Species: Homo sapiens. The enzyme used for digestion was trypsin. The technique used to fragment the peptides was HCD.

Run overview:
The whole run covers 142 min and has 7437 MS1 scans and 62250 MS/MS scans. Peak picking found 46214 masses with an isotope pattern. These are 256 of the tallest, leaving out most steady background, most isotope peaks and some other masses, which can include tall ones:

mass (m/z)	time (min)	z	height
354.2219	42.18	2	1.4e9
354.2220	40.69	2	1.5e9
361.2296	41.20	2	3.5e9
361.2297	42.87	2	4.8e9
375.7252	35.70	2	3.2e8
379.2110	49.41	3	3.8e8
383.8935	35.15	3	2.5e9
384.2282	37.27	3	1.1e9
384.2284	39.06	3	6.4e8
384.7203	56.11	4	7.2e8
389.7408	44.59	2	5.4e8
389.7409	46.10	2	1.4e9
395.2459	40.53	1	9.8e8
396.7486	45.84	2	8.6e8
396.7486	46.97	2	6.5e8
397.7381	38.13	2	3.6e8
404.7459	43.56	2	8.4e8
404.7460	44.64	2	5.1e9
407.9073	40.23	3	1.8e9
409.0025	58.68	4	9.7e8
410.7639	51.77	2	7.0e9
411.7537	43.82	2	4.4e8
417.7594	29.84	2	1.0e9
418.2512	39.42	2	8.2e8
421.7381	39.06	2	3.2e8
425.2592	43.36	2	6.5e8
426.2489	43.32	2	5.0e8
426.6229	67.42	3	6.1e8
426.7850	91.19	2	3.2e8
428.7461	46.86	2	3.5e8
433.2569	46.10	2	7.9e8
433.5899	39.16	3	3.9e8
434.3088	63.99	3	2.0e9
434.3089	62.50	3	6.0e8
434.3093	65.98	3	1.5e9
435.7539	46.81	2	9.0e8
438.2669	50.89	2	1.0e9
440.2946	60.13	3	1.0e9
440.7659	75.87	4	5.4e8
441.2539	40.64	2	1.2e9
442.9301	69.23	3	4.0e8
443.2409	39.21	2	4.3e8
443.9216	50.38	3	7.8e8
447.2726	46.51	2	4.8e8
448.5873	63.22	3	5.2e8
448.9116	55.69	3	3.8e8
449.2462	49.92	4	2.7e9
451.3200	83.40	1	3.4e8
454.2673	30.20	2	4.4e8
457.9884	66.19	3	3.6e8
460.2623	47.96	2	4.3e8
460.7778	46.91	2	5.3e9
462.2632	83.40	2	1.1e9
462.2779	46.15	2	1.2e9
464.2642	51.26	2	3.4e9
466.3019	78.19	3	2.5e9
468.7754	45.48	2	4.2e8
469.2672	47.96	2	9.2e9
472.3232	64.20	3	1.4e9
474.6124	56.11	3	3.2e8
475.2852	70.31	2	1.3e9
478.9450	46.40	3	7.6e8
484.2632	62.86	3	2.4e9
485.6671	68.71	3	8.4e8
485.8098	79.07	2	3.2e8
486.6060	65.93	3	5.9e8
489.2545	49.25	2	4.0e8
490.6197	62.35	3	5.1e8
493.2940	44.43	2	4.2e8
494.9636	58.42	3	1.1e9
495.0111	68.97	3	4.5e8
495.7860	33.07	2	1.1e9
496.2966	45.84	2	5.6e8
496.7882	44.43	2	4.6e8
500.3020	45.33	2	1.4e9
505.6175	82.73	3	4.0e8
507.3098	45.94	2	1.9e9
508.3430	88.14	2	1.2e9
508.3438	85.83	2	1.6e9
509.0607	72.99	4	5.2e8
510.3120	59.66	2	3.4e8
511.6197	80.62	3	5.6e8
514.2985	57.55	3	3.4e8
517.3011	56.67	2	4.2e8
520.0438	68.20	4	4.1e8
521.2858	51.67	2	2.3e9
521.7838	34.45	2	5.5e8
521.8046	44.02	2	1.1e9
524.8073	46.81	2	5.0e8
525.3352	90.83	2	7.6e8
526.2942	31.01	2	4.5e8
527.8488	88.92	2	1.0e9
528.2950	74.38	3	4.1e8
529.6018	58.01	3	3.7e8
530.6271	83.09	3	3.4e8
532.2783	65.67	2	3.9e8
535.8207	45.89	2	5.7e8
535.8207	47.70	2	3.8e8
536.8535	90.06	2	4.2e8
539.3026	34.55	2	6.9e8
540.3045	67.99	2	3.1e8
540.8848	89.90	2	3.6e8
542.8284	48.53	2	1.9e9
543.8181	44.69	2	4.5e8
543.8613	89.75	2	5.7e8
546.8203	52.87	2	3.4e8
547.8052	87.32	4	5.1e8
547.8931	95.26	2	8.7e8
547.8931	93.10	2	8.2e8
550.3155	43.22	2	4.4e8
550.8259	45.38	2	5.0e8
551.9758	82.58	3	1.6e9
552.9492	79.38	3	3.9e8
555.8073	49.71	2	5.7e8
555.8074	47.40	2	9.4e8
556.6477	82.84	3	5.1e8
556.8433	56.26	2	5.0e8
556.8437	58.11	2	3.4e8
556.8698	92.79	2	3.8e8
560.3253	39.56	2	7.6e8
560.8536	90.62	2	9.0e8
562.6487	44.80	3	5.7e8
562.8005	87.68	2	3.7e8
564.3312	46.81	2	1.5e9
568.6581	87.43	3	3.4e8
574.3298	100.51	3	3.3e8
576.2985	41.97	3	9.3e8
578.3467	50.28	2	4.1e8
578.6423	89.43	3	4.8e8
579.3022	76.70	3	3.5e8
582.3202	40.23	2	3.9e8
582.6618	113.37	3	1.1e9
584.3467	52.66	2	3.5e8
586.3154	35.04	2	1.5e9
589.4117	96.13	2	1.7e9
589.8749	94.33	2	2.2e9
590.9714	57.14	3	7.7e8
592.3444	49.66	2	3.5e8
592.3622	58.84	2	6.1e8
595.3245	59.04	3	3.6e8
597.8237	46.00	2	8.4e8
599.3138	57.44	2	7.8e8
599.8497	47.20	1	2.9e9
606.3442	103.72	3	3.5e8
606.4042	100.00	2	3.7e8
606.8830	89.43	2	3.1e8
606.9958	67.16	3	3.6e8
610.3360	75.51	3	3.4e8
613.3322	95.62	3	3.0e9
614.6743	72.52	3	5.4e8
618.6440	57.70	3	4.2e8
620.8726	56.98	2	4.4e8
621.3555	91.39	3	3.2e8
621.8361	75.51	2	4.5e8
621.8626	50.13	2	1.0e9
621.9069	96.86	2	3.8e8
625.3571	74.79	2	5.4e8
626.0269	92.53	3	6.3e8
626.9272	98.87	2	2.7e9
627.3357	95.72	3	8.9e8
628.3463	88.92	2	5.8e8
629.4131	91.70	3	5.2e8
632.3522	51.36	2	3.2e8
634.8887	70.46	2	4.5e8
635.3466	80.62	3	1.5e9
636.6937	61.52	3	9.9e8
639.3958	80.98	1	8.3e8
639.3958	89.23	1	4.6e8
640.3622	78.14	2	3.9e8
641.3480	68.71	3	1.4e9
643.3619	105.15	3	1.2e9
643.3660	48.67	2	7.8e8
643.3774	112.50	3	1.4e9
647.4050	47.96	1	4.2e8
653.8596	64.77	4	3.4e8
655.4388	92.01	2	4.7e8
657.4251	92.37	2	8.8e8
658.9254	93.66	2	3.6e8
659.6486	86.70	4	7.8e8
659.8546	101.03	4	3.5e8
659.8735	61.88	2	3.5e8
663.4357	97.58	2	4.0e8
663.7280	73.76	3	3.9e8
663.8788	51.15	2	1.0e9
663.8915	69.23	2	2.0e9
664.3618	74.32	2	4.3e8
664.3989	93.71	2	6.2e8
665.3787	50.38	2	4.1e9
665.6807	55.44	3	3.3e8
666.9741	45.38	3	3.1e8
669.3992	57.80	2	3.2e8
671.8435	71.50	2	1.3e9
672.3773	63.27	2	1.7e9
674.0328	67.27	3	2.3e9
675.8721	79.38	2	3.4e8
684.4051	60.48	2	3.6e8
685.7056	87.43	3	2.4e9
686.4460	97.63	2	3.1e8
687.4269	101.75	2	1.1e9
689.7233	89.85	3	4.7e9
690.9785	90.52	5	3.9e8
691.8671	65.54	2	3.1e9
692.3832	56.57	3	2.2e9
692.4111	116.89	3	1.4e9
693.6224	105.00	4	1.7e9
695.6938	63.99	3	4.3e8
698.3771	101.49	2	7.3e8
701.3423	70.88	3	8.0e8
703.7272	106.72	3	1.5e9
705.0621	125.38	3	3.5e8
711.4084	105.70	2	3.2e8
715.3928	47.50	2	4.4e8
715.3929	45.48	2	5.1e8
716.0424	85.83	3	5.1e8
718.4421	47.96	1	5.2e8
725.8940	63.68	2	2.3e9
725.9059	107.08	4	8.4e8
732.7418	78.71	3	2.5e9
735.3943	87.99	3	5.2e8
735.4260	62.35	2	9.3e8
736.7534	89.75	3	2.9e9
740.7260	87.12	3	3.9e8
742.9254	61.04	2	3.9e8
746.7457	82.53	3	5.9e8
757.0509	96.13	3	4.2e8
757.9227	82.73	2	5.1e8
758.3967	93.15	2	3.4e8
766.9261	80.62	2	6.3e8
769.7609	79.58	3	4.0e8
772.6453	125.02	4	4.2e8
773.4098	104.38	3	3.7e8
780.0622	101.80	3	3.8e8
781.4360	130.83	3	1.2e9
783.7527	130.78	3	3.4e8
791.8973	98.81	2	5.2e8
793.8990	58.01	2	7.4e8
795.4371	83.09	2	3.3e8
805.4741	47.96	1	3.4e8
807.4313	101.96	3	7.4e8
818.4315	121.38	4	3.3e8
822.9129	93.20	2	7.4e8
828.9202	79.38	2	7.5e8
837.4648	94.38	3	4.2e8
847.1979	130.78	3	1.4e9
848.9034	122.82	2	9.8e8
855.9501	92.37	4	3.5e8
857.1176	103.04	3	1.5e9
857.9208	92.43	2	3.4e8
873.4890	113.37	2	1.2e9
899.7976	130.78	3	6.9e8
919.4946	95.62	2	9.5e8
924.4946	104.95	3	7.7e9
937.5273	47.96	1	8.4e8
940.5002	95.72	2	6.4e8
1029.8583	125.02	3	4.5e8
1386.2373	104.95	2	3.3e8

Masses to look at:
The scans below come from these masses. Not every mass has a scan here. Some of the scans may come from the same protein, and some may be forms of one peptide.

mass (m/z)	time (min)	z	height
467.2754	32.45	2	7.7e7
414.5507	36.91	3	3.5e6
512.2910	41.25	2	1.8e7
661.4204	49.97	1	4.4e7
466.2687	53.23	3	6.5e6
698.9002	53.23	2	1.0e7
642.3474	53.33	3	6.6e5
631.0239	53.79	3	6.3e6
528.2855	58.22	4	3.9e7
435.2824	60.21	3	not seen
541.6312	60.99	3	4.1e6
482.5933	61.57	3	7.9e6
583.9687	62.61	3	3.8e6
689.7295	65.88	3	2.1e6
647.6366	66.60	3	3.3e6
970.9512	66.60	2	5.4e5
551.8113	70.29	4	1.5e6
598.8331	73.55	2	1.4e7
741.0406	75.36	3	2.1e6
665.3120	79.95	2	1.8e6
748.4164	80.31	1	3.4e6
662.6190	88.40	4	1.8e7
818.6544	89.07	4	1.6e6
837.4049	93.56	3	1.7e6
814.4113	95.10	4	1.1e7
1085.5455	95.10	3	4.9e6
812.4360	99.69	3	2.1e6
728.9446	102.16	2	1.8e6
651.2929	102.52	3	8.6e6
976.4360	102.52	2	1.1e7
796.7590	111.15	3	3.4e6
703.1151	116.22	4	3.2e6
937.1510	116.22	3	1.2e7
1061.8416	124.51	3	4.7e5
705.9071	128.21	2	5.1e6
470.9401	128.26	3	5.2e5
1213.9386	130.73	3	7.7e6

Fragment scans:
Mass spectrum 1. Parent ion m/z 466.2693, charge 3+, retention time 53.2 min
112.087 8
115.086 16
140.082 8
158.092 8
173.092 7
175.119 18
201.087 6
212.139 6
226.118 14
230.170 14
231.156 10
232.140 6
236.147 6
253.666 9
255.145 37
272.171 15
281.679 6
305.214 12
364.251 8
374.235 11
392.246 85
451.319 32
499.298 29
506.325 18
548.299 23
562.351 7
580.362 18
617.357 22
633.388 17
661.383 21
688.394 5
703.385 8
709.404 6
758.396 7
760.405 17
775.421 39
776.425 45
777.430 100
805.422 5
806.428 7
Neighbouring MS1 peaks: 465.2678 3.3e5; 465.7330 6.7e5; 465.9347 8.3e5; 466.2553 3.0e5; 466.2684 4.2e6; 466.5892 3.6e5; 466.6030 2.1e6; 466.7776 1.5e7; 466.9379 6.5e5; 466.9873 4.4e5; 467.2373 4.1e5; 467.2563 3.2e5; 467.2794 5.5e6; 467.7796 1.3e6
Fragment matches:
mz,ion
281.679,y2-H2O++
305.214,cleaved tag
364.251,a1
392.246,b1
451.319,y1
562.351,y2-H2O
580.362,y2
617.357,b3
688.394,b4
709.404,y3
Assignment: (tmtpro)-SPQAEEK(tmtpro) [confident, 99%]

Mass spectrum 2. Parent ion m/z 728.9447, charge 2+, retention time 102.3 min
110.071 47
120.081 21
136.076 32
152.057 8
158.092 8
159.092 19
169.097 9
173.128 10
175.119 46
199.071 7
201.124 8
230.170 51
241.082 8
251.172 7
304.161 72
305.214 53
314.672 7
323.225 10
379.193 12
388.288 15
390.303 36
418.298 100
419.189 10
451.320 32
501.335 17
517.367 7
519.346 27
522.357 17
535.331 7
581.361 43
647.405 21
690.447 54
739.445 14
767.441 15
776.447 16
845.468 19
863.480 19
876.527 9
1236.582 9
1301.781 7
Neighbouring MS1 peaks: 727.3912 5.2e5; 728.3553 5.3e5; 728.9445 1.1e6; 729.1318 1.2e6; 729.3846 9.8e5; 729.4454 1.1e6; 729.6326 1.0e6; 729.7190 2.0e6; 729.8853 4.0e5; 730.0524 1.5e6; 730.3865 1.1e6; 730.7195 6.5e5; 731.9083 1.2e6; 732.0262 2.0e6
Fragment matches:
mz,ion
136.076,immonium Y
159.092,immonium W
305.214,cleaved tag
390.303,a1
418.298,b1
451.320,y1
522.357,y2
581.361,b2
690.447,y4
739.445,a3
767.441,b3
876.527,y5
Assignment: (tmtpro)-IYWPAAK(tmtpro) [confident, 98%]

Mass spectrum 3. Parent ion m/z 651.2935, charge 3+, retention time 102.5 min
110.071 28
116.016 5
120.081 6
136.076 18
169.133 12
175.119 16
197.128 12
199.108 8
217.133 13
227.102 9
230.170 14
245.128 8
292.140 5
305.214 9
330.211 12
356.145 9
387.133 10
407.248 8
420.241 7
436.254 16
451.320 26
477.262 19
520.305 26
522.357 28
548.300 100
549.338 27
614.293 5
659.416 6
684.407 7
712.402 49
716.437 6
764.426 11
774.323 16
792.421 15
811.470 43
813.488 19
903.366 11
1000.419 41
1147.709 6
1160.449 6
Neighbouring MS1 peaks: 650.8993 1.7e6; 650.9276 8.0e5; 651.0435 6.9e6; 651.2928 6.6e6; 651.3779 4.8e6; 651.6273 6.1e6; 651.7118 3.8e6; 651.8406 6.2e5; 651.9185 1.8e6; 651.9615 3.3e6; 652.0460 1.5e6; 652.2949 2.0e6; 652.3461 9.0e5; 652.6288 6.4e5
Fragment matches:
mz,ion
120.081,immonium F
136.076,immonium Y
175.119,y1
199.108,internal PE-CO
217.133,internal PF-CO
227.102,internal PE
245.128,internal PF
305.214,cleaved tag
387.133,internal C(cam)PE
420.241,b1
477.262,b2
520.305,a3
548.300,b3
614.293,y4
764.426,a5
774.323,y5
792.421,b5
903.366,y6
1000.419,y7
1160.449,y8
Assignment: (tmtpro)-DGAPFC(cam)PEC(cam)YFER [confident, 99%]
Likely interfering peptide: (tmtpro)-MLYVPVMPGHAK(tmtpro), 3+, precursor 651.04. Ions: y1 451.320, y2 522.357, b2 549.338, y3 659.416, b3 712.402, y4 716.437, b4 811.470, y5 813.488

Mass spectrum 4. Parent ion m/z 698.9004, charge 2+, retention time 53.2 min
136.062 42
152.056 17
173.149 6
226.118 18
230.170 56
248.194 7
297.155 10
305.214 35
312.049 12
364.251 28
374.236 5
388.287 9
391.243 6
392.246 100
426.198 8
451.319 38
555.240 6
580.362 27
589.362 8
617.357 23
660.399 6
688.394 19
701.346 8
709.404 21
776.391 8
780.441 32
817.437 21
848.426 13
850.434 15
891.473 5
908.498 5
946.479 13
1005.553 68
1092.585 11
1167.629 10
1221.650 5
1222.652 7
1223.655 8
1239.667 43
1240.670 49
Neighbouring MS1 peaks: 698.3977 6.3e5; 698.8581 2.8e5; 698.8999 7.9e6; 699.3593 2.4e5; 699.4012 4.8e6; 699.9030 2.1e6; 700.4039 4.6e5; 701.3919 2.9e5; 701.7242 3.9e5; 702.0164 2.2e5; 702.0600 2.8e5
The same neutral mass as scan 1, at another charge and at about the same time. Recurring here: scan 1's b1, b3, b4, y1, y2 and y3.
Fragment matches:
mz,ion
226.118,internal PQ
297.155,internal PQA
305.214,cleaved tag
364.251,a1
392.246,b1
426.198,internal PQAE
451.319,y1
555.240,internal PQAEE
580.362,y2
589.362,a3
617.357,b3
660.399,a4
688.394,b4
709.404,y3
780.441,y4
817.437,b5
891.473,y5-NH3
908.498,y5
946.479,b6
1005.553,y6
Assignment: (tmtpro)-SPQAEEK(tmtpro) [confident, 99%]

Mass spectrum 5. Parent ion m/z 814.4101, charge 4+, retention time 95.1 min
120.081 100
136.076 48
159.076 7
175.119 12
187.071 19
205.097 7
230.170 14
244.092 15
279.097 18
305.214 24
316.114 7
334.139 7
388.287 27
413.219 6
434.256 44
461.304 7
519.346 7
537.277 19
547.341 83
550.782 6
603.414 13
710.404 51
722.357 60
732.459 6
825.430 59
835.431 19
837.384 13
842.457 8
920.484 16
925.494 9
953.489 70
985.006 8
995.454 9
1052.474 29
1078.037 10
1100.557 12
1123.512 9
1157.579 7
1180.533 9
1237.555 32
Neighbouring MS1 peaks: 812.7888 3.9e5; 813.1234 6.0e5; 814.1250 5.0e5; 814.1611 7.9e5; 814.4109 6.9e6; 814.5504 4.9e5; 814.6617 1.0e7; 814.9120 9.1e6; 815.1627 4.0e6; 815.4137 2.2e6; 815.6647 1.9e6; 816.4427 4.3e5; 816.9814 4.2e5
Fragment matches:
mz,ion
120.081,immonium F
136.076,immonium Y
159.076,internal GT
175.119,y1
187.071,internal GE
205.097,internal FG
244.092,internal DQ
279.097,internal YD
305.214,cleaved tag
316.114,internal GEE
334.139,internal FGE
434.256,b1
519.346,a2
537.277,y5
547.341,b2
603.414,internal GLK(tmtpro)
710.404,b3
722.357,y7
732.459,internal EGLK(tmtpro)
825.430,b4
835.431,y15++
837.384,y8
920.484,y17++
925.494,a5
953.489,b5
985.006,y18++
995.454,y10
1052.474,y11
1078.037,y20++
1100.557,b6
1123.512,y12
1157.579,b7
1180.533,y13
1237.555,y14
Assignment: (tmtpro)-EIYDQFGEEGLK(tmtpro)GGAGGTDGQGGTFR [confident, 99%]

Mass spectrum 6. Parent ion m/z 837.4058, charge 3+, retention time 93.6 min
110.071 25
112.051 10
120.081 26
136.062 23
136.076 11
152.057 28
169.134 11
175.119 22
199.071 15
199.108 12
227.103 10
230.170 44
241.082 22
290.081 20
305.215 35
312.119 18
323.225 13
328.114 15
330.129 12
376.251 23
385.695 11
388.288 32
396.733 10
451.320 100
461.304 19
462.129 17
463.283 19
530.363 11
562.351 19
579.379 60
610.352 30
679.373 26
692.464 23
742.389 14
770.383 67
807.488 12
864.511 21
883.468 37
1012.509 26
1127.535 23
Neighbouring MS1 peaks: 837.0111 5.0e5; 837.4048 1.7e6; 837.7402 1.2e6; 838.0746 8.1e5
Fragment matches:
mz,ion
120.081,immonium F
290.081,internal EC(cam)
305.215,cleaved tag
376.251,b1
451.320,y1
462.129,internal C(cam)EGD
463.283,b2
562.351,y2-NH3
579.379,y2
610.352,b3
692.464,y3
742.389,a4
770.383,b4
807.488,y4
864.511,y5
883.468,b5
1012.509,b6
1127.535,b7
Assignment: (tmtpro)-ASFC(cam)LEDTEC(cam)EGDIQK(tmtpro) [confident, 99%]

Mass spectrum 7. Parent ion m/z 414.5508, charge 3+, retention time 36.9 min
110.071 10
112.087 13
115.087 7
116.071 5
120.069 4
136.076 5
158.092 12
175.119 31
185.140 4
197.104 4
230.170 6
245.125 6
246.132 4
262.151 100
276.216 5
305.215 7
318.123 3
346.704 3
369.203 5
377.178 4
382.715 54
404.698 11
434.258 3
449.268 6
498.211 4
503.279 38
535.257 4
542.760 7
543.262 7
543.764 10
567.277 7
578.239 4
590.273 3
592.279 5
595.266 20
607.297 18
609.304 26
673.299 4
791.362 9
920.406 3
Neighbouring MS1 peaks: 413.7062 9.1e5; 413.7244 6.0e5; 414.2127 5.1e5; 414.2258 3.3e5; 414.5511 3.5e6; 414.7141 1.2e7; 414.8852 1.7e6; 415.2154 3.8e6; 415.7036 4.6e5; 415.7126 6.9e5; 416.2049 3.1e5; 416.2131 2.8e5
Fragment matches:
mz,ion
112.087,immonium R-NH3
136.076,immonium Y
158.092,y1-NH3
175.119,y1
305.215,cleaved tag
318.123,y2-NH3
404.698,y6++
434.258,b1
498.211,y3
578.239,y4-NH3
595.266,y4
791.362,y6-NH3
Assignment: (tmtpro)-EGRPYC(cam)R [confident, 99%]

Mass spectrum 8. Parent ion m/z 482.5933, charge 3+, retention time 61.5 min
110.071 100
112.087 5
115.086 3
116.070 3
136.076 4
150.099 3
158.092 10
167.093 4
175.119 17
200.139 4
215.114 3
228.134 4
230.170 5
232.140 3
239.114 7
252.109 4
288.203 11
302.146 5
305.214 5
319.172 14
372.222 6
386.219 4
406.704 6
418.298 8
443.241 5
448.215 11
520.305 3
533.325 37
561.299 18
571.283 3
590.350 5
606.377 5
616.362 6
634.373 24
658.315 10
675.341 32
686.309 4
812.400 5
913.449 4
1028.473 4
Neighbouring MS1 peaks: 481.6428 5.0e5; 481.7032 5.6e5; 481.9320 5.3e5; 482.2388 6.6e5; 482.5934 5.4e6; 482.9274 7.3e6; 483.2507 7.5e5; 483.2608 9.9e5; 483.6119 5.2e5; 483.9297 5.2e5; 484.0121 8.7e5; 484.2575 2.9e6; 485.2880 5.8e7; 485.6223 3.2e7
Fragment matches:
mz,ion
110.071,immonium H
112.087,immonium R-NH3
158.092,y1-NH3
175.119,y1
200.139,internal NL-CO
215.114,y2-NH3
228.134,internal NL
232.140,y2
239.114,internal TH
252.109,internal HN
302.146,y3-NH3
305.214,cleaved tag
319.172,y3
386.219,b4++
406.704,y7++
418.298,b1
443.241,b5++
448.215,y4
533.325,b2
561.299,y5
606.377,a3
616.362,b3-H2O
634.373,b3
658.315,y6-NH3
675.341,y6
812.400,y7
913.449,y8
1028.473,y9
Assignment: (tmtpro)-LDTHNLESGR [confident, 99%]

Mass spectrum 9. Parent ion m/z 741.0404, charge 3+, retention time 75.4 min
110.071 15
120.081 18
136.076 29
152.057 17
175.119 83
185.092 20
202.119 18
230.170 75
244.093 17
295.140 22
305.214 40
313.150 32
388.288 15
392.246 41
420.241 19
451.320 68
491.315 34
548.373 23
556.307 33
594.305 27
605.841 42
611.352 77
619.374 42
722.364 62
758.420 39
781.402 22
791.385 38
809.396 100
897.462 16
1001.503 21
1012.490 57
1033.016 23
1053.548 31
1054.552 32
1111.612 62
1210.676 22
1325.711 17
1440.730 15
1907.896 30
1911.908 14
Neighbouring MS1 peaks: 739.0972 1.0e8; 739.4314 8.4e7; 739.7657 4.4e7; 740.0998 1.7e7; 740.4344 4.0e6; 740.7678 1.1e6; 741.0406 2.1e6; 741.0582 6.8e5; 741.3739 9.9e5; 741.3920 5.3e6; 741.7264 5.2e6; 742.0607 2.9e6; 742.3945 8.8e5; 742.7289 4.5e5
Fragment matches:
mz,ion
120.081,immonium F
295.140,internal QSP-H2O
305.214,cleaved tag
313.150,internal QSP
392.246,a1
420.241,b1
451.320,y1
594.305,b3
611.352,y2
722.364,b4
758.420,y3
781.402,a5
791.385,b5-H2O
809.396,b5
1001.503,y5
Assignment: (tmtpro)-DSSQSPSQVDQFC(cam)K(tmtpro) [confident, 99%]
Likely interfering peptide: (tmtpro)-SVQYDDVPEYK(tmtpro)DR, 3+, precursor 741.39. Ions: y1 175.119, b2 491.315, b3 619.374, b5 897.462, b6 1012.490, y6 1111.612, y7 1210.676, y9 1440.730

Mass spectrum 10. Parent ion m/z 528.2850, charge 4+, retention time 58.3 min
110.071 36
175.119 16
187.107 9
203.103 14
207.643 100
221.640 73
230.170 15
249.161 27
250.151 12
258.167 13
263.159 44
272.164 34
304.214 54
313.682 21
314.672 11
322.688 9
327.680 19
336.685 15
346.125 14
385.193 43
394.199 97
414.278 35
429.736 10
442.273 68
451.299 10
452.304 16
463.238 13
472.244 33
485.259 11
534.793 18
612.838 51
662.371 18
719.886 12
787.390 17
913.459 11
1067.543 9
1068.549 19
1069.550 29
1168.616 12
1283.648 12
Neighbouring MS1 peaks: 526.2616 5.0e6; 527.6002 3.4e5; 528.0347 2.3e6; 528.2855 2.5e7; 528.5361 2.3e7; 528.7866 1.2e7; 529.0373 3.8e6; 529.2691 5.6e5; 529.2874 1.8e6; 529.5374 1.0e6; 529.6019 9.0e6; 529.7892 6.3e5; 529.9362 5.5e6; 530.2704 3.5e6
Fragment matches:
mz,ion
110.071,immonium H
175.119,y1
221.640,b1++
263.159,b2-H2O++
272.164,b2++
304.214,y2++
327.680,b3-H2O++
336.685,b3++
346.125,internal TED
385.193,b4-H2O++
394.199,b4++
414.278,a1
442.273,b1
463.238,b6-H2O++
472.244,b6++
485.259,y5++
534.793,y6++
612.838,y8++
662.371,y9++
719.886,y10++
787.390,b4
1283.648,b9-H2O
Assignment: (tmtpro)-HTEDVGVVC(cam)SDK(tmtpro)R [confident, 99%]

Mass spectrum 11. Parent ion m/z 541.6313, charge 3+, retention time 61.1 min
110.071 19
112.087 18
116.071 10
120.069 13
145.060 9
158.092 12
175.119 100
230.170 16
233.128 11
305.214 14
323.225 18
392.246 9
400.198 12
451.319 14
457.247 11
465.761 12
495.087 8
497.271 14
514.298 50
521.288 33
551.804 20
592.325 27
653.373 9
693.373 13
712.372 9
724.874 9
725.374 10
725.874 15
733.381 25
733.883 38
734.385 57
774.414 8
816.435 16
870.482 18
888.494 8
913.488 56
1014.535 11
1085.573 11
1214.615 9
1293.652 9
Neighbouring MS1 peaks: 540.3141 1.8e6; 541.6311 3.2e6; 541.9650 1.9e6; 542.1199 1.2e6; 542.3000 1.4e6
Fragment matches:
mz,ion
112.087,immonium R-NH3
158.092,y1-NH3
175.119,y1
305.214,cleaved tag
392.246,b1
457.247,y7-NH3++
465.761,y7++
497.271,y4-NH3
514.298,y4
521.288,b2
551.804,y9++
592.325,b3
653.373,y5-NH3
693.373,b4
816.435,y6-NH3
913.488,y7-NH3
1014.535,y8-NH3
1085.573,y9-NH3
1214.615,y10-NH3
Assignment: (tmtpro)-SEATPYRPLER [confident, 99%]

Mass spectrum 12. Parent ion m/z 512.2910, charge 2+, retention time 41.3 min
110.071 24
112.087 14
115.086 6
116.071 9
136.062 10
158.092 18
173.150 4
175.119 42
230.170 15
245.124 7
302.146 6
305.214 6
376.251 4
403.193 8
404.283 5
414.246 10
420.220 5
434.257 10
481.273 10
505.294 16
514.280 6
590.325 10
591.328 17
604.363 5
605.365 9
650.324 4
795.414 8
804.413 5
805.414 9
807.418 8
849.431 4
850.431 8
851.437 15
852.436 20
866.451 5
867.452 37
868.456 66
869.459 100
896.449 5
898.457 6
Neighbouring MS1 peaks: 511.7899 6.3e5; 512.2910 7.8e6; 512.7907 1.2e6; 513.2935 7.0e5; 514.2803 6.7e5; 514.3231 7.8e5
Fragment matches:
mz,ion
112.087,immonium R-NH3
158.092,y1-NH3
175.119,y1
245.124,y2-NH3
302.146,y3-NH3
305.214,cleaved tag
403.193,y4-NH3
420.220,y4
434.257,b1
505.294,b2
590.325,y6
604.363,b3
Assignment: (tmtpro)-EAVTGSR [probable, 95%]

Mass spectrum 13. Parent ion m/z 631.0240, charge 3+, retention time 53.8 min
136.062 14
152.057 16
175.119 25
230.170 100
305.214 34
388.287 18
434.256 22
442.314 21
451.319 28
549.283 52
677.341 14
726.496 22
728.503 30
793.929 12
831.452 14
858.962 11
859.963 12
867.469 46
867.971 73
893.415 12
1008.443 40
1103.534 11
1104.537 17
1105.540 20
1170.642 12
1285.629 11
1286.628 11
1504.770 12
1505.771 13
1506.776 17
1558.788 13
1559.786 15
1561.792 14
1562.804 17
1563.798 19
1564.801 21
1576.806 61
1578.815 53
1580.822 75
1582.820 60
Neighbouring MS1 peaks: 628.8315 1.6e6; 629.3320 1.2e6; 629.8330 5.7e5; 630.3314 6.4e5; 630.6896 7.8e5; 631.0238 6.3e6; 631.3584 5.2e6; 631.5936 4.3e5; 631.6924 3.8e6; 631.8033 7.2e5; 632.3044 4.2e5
Fragment matches:
mz,ion
305.214,cleaved tag
434.256,b1
442.314,y2++
451.319,y1
549.283,b2
677.341,b3
893.415,b5
1008.443,b6
Assignment: (tmtpro)-EDQSEDK(tmtpro)K(tmtpro) [confident, 99%]

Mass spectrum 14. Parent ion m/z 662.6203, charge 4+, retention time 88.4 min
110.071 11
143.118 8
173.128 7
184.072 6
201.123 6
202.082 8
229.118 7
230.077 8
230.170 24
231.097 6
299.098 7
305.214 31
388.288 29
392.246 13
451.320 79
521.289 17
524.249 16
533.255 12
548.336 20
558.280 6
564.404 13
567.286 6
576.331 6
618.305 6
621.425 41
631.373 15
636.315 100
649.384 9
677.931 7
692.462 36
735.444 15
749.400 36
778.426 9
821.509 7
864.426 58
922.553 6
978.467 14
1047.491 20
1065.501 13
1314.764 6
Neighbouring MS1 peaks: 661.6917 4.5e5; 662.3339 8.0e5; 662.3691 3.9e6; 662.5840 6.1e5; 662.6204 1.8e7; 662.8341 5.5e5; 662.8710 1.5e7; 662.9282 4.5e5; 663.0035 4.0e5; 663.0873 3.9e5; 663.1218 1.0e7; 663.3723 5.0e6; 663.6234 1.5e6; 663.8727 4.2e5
Fragment matches:
mz,ion
173.128,internal SI-CO
184.072,internal NS-H2O
201.123,internal SI
202.082,internal NS
229.118,internal DL
230.077,internal DN
231.097,internal TE
305.214,cleaved tag
392.246,b1
451.320,y1
521.289,b2
548.336,internal DK(tmtpro)
564.404,y2
618.305,b3-H2O
621.425,y3
631.373,internal DK(tmtpro)T-H2O
636.315,b3
649.384,internal DK(tmtpro)T
677.931,y7++
692.462,y4
735.444,y8++
749.400,b4
778.426,internal DK(tmtpro)TE
821.509,y5
864.426,b5
922.553,y6
978.467,b6
1047.491,b7-H2O
1065.501,b7
Assignment: (tmtpro)-SEDLDNSIDK(tmtpro)TEAGIK(tmtpro) [confident, 99%]

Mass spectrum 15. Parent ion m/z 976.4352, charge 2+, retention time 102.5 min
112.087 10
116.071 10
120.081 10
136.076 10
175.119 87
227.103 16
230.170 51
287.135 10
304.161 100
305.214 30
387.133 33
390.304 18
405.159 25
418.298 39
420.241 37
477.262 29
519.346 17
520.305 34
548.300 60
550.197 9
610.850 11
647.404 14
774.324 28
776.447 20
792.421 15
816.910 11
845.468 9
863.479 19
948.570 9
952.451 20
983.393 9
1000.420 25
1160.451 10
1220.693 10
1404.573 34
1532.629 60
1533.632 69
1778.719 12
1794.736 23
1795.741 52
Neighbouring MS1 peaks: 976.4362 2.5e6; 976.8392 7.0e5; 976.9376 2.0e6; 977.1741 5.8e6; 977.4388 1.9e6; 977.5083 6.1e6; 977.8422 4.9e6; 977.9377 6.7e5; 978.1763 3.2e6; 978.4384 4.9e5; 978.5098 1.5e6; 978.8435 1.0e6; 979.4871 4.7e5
Same neutral mass as scan 3, at another charge and at about the same time. Recurring here: scan 3's b1, b2, b3, b5, y1, y5, y7 and y8.
Fragment matches:
mz,ion
112.087,immonium R-NH3
120.081,immonium F
136.076,immonium Y
175.119,y1
227.103,internal PE
287.135,y2-NH3
304.161,y2
305.214,cleaved tag
387.133,internal C(cam)PE
405.159,internal PFC(cam)
420.241,b1
477.262,b2
520.305,a3
548.300,b3
550.197,internal PEC(cam)Y
774.324,y5
792.421,b5
952.451,b6
983.393,y7-NH3
1000.420,y7
1160.451,y8
1404.573,y10
1532.629,y12
1533.632,y12 isotope
Assignment: (tmtpro)-DGAPFC(cam)PEC(cam)YFER [confident, 99%]

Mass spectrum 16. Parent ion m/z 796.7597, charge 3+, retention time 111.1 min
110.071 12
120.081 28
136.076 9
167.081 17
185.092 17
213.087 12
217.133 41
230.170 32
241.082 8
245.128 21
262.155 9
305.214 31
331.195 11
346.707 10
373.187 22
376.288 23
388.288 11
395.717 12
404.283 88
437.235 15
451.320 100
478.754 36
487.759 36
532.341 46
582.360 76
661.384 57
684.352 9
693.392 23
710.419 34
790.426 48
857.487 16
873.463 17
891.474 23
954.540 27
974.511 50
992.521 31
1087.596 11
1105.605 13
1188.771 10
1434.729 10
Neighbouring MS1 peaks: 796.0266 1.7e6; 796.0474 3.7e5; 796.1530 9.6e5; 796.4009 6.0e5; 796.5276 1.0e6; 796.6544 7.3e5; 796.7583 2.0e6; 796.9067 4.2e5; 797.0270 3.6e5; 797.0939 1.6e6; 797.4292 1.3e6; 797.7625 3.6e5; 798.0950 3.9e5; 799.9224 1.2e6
Fragment matches:
mz,ion
120.081,immonium F
185.092,internal DP-CO
213.087,internal DP
217.133,internal PF-CO
245.128,internal PF
305.214,cleaved tag
373.187,internal PFQ
376.288,a1
404.283,b1
451.320,y1
532.341,b2
582.360,y2
661.384,b3
693.392,y3-NH3
710.419,y3
790.426,b4
857.487,y4
873.463,b5-H2O
891.474,b5
954.540,y5
974.511,b6-H2O
992.521,b6
1087.596,b7-H2O
1105.605,b7
1434.729,b10
Assignment: (tmtpro)-VQEETTLVDDPFQMK(tmtpro) [confident, 99%]

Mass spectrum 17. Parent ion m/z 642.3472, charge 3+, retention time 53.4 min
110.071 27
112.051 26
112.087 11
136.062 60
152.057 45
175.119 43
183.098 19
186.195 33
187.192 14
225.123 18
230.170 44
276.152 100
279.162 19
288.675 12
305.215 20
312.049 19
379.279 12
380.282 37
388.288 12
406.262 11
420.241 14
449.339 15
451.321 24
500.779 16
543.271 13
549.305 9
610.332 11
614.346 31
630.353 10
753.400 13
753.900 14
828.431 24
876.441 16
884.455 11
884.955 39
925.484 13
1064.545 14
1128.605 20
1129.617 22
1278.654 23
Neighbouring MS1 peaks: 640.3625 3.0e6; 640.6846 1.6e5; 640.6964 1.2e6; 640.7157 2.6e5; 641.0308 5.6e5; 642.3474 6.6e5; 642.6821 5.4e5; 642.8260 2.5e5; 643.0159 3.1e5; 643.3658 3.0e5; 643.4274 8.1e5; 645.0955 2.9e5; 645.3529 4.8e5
Fragment matches:
mz,ion
112.087,immonium R-NH3
175.119,y1
288.675,b2++
305.215,cleaved tag
420.241,b1
500.779,b8++
549.305,b9++
630.353,b3-NH3
753.400,y16++
753.900,y16++ isotope
828.431,y8
925.484,y9
1278.654,y14
Assignment: (tmtpro)-DRAPGAAGPPSGQIGNR [probable, 90%]

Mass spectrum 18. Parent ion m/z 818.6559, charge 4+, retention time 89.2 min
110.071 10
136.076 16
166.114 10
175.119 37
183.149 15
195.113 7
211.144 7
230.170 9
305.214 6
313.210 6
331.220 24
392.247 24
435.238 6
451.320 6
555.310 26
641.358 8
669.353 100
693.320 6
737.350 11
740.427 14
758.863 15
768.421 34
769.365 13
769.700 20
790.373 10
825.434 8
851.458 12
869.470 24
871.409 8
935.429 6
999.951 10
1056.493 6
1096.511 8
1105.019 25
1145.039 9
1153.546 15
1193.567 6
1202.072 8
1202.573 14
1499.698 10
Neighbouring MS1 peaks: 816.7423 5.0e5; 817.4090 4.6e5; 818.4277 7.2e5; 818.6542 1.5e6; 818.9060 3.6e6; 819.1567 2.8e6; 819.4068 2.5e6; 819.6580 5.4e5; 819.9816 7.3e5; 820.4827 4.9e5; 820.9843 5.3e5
Fragment matches:
mz,ion
110.071,immonium H
136.076,immonium Y
166.114,y2++
175.119,y1
183.149,internal PI-CO
195.113,internal PP
211.144,internal PI
305.214,cleaved tag
313.210,y2-H2O
331.220,y2
392.247,b1
555.310,b2
641.358,a3
669.353,b3
693.320,internal PIEESH
740.427,a4
758.863,y11++
768.421,b4
769.365,y18+++
769.700,y18+++ isotope
851.458,b5-H2O
869.470,b5
935.429,y14++
999.951,y15++
1056.493,y16++
1096.511,y17-NH3++
1105.019,y17++
1153.546,y18++
1193.567,y19-NH3++
1202.072,y19++
1202.573,y19++ isotope
1499.698,y11-NH3
Assignment: (tmtpro)-SYNVTPPPIEESHPYYQEIYNDRR [confident, 99%]

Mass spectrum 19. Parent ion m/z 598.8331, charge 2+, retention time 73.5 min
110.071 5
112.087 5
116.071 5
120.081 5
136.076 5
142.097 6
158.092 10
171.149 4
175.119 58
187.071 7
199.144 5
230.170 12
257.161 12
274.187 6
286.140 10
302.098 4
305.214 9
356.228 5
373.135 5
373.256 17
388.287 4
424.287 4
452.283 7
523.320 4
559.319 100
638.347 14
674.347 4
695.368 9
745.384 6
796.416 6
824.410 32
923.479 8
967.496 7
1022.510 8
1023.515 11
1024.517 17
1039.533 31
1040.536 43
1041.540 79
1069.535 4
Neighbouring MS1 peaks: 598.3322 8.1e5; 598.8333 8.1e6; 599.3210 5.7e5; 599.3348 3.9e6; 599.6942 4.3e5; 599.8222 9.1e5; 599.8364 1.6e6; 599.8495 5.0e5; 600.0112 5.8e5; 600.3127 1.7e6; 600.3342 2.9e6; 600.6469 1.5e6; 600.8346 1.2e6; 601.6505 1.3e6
Fragment matches:
mz,ion
112.087,immonium R-NH3
120.081,immonium F
158.092,y1-NH3
171.149,internal VV-CO
175.119,y1
187.071,internal AD
199.144,internal VV
257.161,y2-NH3
274.187,y2
286.140,internal GEV
302.098,internal DGE
305.214,cleaved tag
356.228,y3-NH3
373.135,internal ADGE
373.256,y3
424.287,a1
452.283,b1
523.320,b2
559.319,y5
638.347,b3
674.347,y6
695.368,b4
745.384,y7
796.416,a5
824.410,b5
923.479,b6
Assignment: (tmtpro)-FADGEVVR [confident, 99%]

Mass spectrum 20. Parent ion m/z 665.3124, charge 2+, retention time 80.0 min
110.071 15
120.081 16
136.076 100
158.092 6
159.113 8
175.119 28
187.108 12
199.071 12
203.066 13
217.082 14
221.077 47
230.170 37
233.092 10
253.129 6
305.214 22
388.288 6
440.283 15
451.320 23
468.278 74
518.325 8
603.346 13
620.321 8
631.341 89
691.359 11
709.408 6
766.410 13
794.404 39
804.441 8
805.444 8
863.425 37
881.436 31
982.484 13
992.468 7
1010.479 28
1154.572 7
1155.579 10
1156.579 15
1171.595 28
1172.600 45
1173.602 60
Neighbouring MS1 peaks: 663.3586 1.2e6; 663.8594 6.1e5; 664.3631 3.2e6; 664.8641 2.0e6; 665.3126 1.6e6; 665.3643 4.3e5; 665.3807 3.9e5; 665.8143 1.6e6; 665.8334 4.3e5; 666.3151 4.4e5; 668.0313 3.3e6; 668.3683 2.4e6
Fragment matches:
mz,ion
136.076,immonium Y
159.113,internal VS-CO
187.108,internal VS
199.071,internal SE-H2O
203.066,y2-H2O
217.082,internal SE
221.077,y2
305.214,cleaved tag
440.283,a1
468.278,b1
603.346,a2
631.341,b2
766.410,a3
794.404,b3
863.425,b4-H2O
881.436,b4
982.484,a5
992.468,b5-H2O
1010.479,b5
Assignment: (tmtpro)-YYYSEVSD [confident, 99%]

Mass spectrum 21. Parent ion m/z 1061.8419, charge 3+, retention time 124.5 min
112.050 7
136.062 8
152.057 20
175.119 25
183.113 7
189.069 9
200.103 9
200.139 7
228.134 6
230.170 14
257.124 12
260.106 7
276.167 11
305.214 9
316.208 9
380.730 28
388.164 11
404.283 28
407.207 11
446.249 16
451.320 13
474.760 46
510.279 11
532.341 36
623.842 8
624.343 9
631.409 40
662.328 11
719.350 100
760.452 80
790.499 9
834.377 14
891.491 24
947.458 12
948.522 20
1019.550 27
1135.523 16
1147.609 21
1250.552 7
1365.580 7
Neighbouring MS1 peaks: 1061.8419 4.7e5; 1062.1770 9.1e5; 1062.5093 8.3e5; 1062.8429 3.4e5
Fragment matches:
mz,ion
175.119,y1
189.069,internal MG
200.103,internal AQ
200.139,internal QV-CO
228.134,internal QV
257.124,internal GAQ
260.106,internal MGA
276.167,y2
305.214,cleaved tag
388.164,internal MGAQ
404.283,b1
407.207,y3
532.341,b2
631.409,b3
662.328,y6
719.350,y7
760.452,b4
834.377,y8
891.491,b5
947.458,y9
948.522,b6
1019.550,b7
1135.523,y11
1147.609,b8
1250.552,y12
1365.580,y13
Assignment: (tmtpro)-VQVEMGAQVLDVNMDDGMLDGPSAMTR [confident, 99%]

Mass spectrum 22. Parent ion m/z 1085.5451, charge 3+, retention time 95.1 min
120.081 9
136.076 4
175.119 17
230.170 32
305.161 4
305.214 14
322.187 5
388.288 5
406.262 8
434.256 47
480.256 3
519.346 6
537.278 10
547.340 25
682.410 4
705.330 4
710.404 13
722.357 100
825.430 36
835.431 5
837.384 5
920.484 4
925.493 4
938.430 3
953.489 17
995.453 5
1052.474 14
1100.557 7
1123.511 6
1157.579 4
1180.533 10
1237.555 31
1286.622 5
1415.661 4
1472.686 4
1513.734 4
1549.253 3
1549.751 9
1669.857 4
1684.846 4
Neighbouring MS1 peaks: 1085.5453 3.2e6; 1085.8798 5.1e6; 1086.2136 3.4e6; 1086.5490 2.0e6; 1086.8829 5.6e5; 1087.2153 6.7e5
The same neutral mass as scan 5, in a different charge state and at about the same time. Shared peaks include that scan's y8, y10, y11, y12, y13, y14, y15++ and y17++.
Fragment matches:
mz,ion
120.081,immonium F
136.076,immonium Y
175.119,y1
305.161,y2-NH3
305.214,cleaved tag
322.187,y2
406.262,a1
434.256,b1
480.256,y4
519.346,a2
537.278,y5
547.340,b2
682.410,a3
705.330,y7-NH3
710.404,b3
722.357,y7
825.430,b4
835.431,y15++
837.384,y8
920.484,y17++
925.493,a5
938.430,y9
953.489,b5
995.453,y10
1052.474,y11
1100.557,b6
1123.511,y12
1157.579,b7
1180.533,y13
1237.555,y14
1286.622,b8
1415.661,b9
1472.686,b10
1669.857,y15
Assignment: (tmtpro)-EIYDQFGEEGLK(tmtpro)GGAGGTDGQGGTFR [confident, 99%]

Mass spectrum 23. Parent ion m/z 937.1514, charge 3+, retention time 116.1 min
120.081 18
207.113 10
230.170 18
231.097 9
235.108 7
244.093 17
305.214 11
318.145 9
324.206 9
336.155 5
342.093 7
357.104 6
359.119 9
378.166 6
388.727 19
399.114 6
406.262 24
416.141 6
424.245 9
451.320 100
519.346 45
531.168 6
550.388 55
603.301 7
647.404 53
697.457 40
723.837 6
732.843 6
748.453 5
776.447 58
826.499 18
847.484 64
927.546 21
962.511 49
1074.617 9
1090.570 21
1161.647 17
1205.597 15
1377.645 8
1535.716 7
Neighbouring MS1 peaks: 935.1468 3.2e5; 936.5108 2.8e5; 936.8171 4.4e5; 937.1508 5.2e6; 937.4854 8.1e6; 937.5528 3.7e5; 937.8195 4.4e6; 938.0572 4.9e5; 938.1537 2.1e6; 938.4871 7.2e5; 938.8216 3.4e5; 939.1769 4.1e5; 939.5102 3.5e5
Fragment matches:
mz,ion
120.081,immonium F
207.113,internal SF-CO
231.097,internal TE
235.108,internal SF
244.093,internal DQ
305.214,cleaved tag
318.145,internal SFT-H2O
336.155,internal SFT
359.119,internal DQD
378.166,internal FTE
406.262,b1
416.141,internal DQDG
451.320,y1
519.346,b2
550.388,y2
647.404,b3
697.457,y3
748.453,a4
776.447,b4
826.499,y4
847.484,b5
927.546,y5
962.511,b6
1074.617,y6
1090.570,b7
1161.647,y7
1205.597,b8
1377.645,b10
1535.716,b12
Assignment: (tmtpro)-TIQEADQDGDSAISFTEFVK(tmtpro) [confident, 99%]

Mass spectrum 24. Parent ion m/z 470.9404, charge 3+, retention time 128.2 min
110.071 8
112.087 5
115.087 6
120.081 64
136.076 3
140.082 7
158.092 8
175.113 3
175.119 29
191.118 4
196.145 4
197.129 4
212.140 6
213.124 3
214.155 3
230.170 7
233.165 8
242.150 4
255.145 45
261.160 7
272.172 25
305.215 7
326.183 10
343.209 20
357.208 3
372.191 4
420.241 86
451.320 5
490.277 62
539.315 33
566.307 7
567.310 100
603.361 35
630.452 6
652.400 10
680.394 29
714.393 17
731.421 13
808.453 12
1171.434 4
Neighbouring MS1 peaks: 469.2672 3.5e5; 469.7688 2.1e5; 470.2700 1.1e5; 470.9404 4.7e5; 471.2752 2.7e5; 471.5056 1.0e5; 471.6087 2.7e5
Fragment matches:
mz,ion
112.087,immonium R-NH3
120.081,immonium F
158.092,y1-NH3
175.119,y1
214.155,internal LQ-CO
233.165,internal FL-CO
242.150,internal LQ
255.145,y2-NH3
261.160,internal FL
272.172,y2
305.215,cleaved tag
326.183,y3-NH3
343.209,y3
420.241,b1
490.277,y4
539.315,a2
567.310,b2
603.361,y5
652.400,a3
680.394,b3
714.393,y6-NH3
731.421,y6
808.453,b4
Assignment: (tmtpro)-DFLQLFAPR [confident, 99%]

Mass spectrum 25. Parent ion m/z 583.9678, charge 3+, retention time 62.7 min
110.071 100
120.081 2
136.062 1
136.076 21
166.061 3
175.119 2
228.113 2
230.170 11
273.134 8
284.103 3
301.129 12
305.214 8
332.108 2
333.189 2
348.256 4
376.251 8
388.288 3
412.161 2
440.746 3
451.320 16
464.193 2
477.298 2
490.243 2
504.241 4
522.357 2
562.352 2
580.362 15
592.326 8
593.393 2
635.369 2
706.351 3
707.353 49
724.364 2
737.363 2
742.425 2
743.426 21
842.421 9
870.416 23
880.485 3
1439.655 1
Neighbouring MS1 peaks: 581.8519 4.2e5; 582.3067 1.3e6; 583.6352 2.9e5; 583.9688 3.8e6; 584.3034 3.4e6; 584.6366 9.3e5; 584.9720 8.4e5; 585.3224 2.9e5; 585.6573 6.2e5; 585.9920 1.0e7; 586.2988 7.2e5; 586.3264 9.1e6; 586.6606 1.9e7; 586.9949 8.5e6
Fragment matches:
mz,ion
110.071,immonium H
136.076,immonium Y
273.134,internal YH-CO
301.129,internal YH
305.214,cleaved tag
332.108,internal TDD
348.256,a1
376.251,b1
440.746,y4++
451.320,y1
464.193,internal YHY
477.298,b2
504.241,b6++
562.352,y2-H2O
580.362,y2
592.326,b3
707.353,b4
743.426,y3
842.421,a5
870.416,b5
880.485,y4
Assignment: (tmtpro)-ATDDYHYEK(tmtpro) [confident, 99%]

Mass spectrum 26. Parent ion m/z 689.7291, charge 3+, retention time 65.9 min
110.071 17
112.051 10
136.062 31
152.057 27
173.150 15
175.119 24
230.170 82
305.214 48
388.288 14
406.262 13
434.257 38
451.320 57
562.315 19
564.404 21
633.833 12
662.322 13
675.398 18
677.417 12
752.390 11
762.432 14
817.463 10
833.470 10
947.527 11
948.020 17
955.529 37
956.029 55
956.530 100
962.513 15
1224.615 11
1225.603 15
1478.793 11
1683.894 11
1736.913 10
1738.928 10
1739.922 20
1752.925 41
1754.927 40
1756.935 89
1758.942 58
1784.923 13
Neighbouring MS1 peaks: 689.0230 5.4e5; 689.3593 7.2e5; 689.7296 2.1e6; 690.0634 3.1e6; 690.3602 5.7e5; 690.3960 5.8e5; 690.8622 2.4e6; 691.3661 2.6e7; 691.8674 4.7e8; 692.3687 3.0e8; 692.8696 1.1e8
Fragment matches:
mz,ion
305.214,cleaved tag
406.262,a1
434.257,b1
451.320,y1
562.315,b2
564.404,y2
675.398,b3
752.390,b10++
762.432,b4
817.463,y11++
833.470,b5
962.513,b6
Assignment: (tmtpro)-EQLSAERQEQIK(tmtpro) [confident, 99%]

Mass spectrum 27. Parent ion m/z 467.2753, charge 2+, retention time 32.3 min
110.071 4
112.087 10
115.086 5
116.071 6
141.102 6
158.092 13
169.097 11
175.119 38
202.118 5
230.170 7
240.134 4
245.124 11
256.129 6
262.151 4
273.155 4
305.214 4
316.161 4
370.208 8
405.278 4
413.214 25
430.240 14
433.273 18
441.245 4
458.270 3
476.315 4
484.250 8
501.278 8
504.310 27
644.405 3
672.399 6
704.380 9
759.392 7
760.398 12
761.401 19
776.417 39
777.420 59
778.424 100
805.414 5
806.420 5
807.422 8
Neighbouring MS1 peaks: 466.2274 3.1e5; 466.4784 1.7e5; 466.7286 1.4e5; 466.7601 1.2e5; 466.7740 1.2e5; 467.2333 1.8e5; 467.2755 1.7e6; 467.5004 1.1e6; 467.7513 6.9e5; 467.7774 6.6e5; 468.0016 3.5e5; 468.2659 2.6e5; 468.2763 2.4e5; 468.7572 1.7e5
Fragment matches:
mz,ion
112.087,immonium R-NH3
158.092,y1-NH3
175.119,y1
240.134,internal APA
245.124,y2-NH3
256.129,internal PAS
262.151,y2
305.214,cleaved tag
316.161,y3-NH3
405.278,a2
413.214,y4-NH3
430.240,y4
433.273,b2
458.270,parent-H2O++
476.315,a3
484.250,y5-NH3
501.278,y5
504.310,b3
644.405,a5
672.399,b5
Assignment: (tmtpro)-AGAPASR [probable, 90%]

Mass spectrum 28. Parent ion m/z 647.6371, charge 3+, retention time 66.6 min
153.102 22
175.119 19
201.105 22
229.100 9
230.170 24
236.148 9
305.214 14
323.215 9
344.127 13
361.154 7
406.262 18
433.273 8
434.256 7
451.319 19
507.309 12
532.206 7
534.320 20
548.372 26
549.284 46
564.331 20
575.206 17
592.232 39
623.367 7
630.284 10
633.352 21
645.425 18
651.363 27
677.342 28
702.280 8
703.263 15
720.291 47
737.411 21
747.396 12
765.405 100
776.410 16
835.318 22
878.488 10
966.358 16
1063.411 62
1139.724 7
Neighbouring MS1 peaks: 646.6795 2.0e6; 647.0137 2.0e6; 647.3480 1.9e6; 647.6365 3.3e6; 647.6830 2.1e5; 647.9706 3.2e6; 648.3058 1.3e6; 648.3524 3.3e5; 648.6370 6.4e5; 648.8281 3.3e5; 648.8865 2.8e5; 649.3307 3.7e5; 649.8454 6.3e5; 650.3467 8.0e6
Fragment matches:
mz,ion
175.119,y1
201.105,internal PM-CO
229.100,internal PM
305.214,cleaved tag
344.127,internal PMD
406.262,b1
507.309,b2
532.206,y8++
564.331,b3
575.206,y4-NH3
592.232,y4
623.367,a4
633.352,b4-H2O
651.363,b4
703.263,y5-NH3
720.291,y5
737.411,a5
747.396,b5-H2O
765.405,b5
835.318,y6
878.488,b6
966.358,y7
1063.411,y8
Assignment: (tmtpro)-TTGSNIPMDQPC(cam)C(cam)R [confident, 99%]

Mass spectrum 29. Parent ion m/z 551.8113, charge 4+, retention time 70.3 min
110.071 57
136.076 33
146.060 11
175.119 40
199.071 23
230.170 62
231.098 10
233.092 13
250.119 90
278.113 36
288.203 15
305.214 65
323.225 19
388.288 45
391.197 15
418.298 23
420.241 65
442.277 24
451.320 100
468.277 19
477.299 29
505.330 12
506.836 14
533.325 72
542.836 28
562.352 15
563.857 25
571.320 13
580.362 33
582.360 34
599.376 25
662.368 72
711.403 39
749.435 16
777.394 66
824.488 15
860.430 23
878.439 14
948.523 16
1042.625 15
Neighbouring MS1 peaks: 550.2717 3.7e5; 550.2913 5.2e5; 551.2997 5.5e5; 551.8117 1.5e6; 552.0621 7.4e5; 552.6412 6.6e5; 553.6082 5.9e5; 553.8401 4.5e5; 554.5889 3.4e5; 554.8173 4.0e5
Fragment matches:
mz,ion
305.214,cleaved tag
420.241,b1
451.320,y1
505.330,a2
506.836,y3++
533.325,b2
562.352,y2-H2O
563.857,y4++
580.362,y2
599.376,y5++
662.368,b3
777.394,b4
860.430,b5-H2O
878.439,b5
Assignment: (tmtpro)-DLEDTEANK(tmtpro)EK(tmtpro) [confident, 99%]

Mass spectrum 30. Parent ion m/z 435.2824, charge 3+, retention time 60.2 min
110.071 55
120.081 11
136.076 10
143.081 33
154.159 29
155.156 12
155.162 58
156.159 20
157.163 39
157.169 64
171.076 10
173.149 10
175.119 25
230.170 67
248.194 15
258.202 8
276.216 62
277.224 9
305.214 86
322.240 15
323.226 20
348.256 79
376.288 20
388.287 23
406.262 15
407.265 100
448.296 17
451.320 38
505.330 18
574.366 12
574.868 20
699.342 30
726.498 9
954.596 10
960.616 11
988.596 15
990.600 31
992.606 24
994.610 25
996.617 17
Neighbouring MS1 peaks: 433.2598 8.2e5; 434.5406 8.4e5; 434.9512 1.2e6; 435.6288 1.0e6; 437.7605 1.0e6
Fragment matches: nothing assigned
Assignment: no confident match

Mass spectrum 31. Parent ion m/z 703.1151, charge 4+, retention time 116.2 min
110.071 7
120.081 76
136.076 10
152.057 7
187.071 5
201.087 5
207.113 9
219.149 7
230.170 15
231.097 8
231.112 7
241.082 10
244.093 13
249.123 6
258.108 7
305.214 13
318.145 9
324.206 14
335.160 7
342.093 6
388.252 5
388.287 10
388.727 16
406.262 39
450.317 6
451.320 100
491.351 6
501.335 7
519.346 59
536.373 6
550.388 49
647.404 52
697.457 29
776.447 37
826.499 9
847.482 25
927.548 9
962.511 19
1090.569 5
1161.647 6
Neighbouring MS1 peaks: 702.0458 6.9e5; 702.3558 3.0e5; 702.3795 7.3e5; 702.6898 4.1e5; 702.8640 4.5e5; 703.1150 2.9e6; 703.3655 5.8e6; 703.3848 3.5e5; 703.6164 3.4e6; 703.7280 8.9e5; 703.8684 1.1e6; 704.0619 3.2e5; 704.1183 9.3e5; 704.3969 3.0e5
The same neutral mass as scan 23, at another charge and at about the same time. The peaks in common include scan 23's b6, b7, y1, y2, y3, y4, y5 and y7.
Fragment matches:
mz,ion
120.081,immonium F
187.071,internal AD
201.087,internal EA
231.097,internal TE
231.112,internal FT-H2O
244.093,internal DQ
249.123,internal FT
258.108,internal QE
305.214,cleaved tag
406.262,b1
451.320,y1
491.351,a2
501.335,b2-H2O
519.346,b2
550.388,y2
647.404,b3
697.457,y3
776.447,b4
826.499,y4
847.482,b5
927.548,y5
962.511,b6
1090.569,b7
1161.647,y7
Assignment: (tmtpro)-TIQEADQDGDSAISFTEFVK(tmtpro) [confident, 99%]

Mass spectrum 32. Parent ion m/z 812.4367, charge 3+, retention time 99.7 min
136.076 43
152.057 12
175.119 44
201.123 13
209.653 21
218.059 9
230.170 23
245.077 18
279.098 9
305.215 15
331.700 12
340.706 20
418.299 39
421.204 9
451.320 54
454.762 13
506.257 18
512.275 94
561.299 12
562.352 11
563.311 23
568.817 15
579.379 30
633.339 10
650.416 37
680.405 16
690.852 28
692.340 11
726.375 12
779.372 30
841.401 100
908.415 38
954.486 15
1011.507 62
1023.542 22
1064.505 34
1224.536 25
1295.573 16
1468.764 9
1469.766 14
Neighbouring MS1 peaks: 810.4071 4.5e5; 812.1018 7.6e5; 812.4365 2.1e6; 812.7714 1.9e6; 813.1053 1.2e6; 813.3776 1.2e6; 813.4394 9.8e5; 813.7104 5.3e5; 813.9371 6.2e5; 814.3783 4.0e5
Fragment matches:
mz,ion
305.215,cleaved tag
418.299,b1
451.320,y1
562.352,y2-H2O
563.311,b2-H2O
633.339,y8-NH3++
680.405,b3
Assignment: (tmtpro)-IM(diox)VLDGGMGTM(ox)IQREK(tmtpro) [unlikely, 25%]; or (tmtpro)-IM(diox)VLDGGM(ox)GTMIQREK(tmtpro) [unlikely, 15%]
These differ only in where the modification sits.

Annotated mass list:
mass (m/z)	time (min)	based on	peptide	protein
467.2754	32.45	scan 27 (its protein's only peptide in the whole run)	(tmtpro)-AGAPASR	NEK5 (or a close relative) (rests on one peptide)
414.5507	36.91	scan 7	(tmtpro)-EGRPYC(cam)R	TGFB1I1
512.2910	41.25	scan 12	(tmtpro)-EAVTGSR	LOXL2
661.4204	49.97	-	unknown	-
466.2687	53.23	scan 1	(tmtpro)-SPQAEEK(tmtpro)	DNAJB4
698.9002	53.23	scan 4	(tmtpro)-SPQAEEK(tmtpro)	DNAJB4
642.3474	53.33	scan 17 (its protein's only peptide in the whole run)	(tmtpro)-DRAPGAAGPPSGQIGNR	FAM219B (rests on one peptide)
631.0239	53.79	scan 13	(tmtpro)-EDQSEDK(tmtpro)K(tmtpro)	TGFB1I1
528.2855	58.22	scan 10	(tmtpro)-HTEDVGVVC(cam)SDK(tmtpro)R	LOXL2
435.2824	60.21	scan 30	unknown	-
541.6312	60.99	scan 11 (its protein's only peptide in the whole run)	(tmtpro)-SEATPYRPLER	TMEM179B (rests on one peptide)
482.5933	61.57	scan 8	(tmtpro)-LDTHNLESGR	SEMA3D
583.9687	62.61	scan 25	(tmtpro)-ATDDYHYEK(tmtpro)	C9orf78
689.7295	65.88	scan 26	(tmtpro)-EQLSAERQEQIK(tmtpro)	SMC3
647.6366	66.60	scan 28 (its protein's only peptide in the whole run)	(tmtpro)-TTGSNIPMDQPC(cam)C(cam)R	SH3GL3 (rests on one peptide)
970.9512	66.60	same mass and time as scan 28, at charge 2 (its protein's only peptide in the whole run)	(tmtpro)-TTGSNIPMDQPC(cam)C(cam)R	SH3GL3 (rests on one peptide)
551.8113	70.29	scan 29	(tmtpro)-DLEDTEANK(tmtpro)EK(tmtpro)	SMC3
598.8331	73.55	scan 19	(tmtpro)-FADGEVVR	LBR
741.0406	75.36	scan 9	(tmtpro)-DSSQSPSQVDQFC(cam)K(tmtpro)	RAB32
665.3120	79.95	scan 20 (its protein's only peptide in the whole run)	(tmtpro)-YYYSEVSD	MIF4GD (rests on one peptide)
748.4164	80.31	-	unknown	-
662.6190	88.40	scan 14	(tmtpro)-SEDLDNSIDK(tmtpro)TEAGIK(tmtpro)	SMC3
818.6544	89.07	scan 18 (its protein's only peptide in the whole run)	(tmtpro)-SYNVTPPPIEESHPYYQEIYNDRR	BPGM (rests on one peptide)
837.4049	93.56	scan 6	(tmtpro)-ASFC(cam)LEDTEC(cam)EGDIQK(tmtpro)	LOXL2
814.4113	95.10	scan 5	(tmtpro)-EIYDQFGEEGLK(tmtpro)GGAGGTDGQGGTFR	DNAJB4
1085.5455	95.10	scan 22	(tmtpro)-EIYDQFGEEGLK(tmtpro)GGAGGTDGQGGTFR	DNAJB4
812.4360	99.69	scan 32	(tmtpro)-IM(diox)VLDGGMGTM(ox)IQREK(tmtpro) (only a guess)	MTR, if the peptide is right
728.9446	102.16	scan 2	(tmtpro)-IYWPAAK(tmtpro)	SEMA3D
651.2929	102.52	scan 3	(tmtpro)-DGAPFC(cam)PEC(cam)YFER	TGFB1I1
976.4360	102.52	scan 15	(tmtpro)-DGAPFC(cam)PEC(cam)YFER	TGFB1I1
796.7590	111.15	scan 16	(tmtpro)-VQEETTLVDDPFQMK(tmtpro)	C9orf78
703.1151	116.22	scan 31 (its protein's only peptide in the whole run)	(tmtpro)-TIQEADQDGDSAISFTEFVK(tmtpro)	CHP1 (rests on one peptide)
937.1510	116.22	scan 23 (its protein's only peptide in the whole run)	(tmtpro)-TIQEADQDGDSAISFTEFVK(tmtpro)	CHP1 (rests on one peptide)
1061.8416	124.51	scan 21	(tmtpro)-VQVEMGAQVLDVNMDDGMLDGPSAMTR	MTR
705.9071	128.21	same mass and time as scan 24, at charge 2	(tmtpro)-DFLQLFAPR	TGFB1I1
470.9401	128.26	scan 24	(tmtpro)-DFLQLFAPR	TGFB1I1
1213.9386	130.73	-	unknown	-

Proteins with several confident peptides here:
- Scans 1, 4, 5 and 22: 2 peptides of DnaJ homolog subfamily B member 4 (DNAJB4, Q9UDY4). These scans cover residues 38-44 and 62-87 of its 337 residues.
- Scans 2 and 8: 2 peptides of Semaphorin-3D (SEMA3D, O95025). These scans cover residues 105-111 and 171-180 of its 777 residues.
- Scans 3, 7, 13, 15 and 24: 4 peptides of Transforming growth factor beta-1-induced transcript 1 protein (TGFB1I1, O43294). These scans cover residues 127-134, 270-282, 329-335 and 337-345 of its 461 residues.
- Scans 6, 10 and 12: 3 peptides of Lysyl oxidase homolog 2 (LOXL2, Q9Y4K0). These scans cover residues 150-162, 374-380 and 654-669 of its 774 residues.
- Scans 14, 26 and 29: 3 peptides of Structural maintenance of chromosomes protein 3 (SMC3, Q9UQE7). These scans cover residues 289-300, 419-429 and 880-895 of its 1217 residues.
- Scans 16 and 25: 2 peptides of Splicing factor C9orf78 (C9orf78, Q9NZ63). These scans cover residues 58-72 and 273-281 of its 289 residues.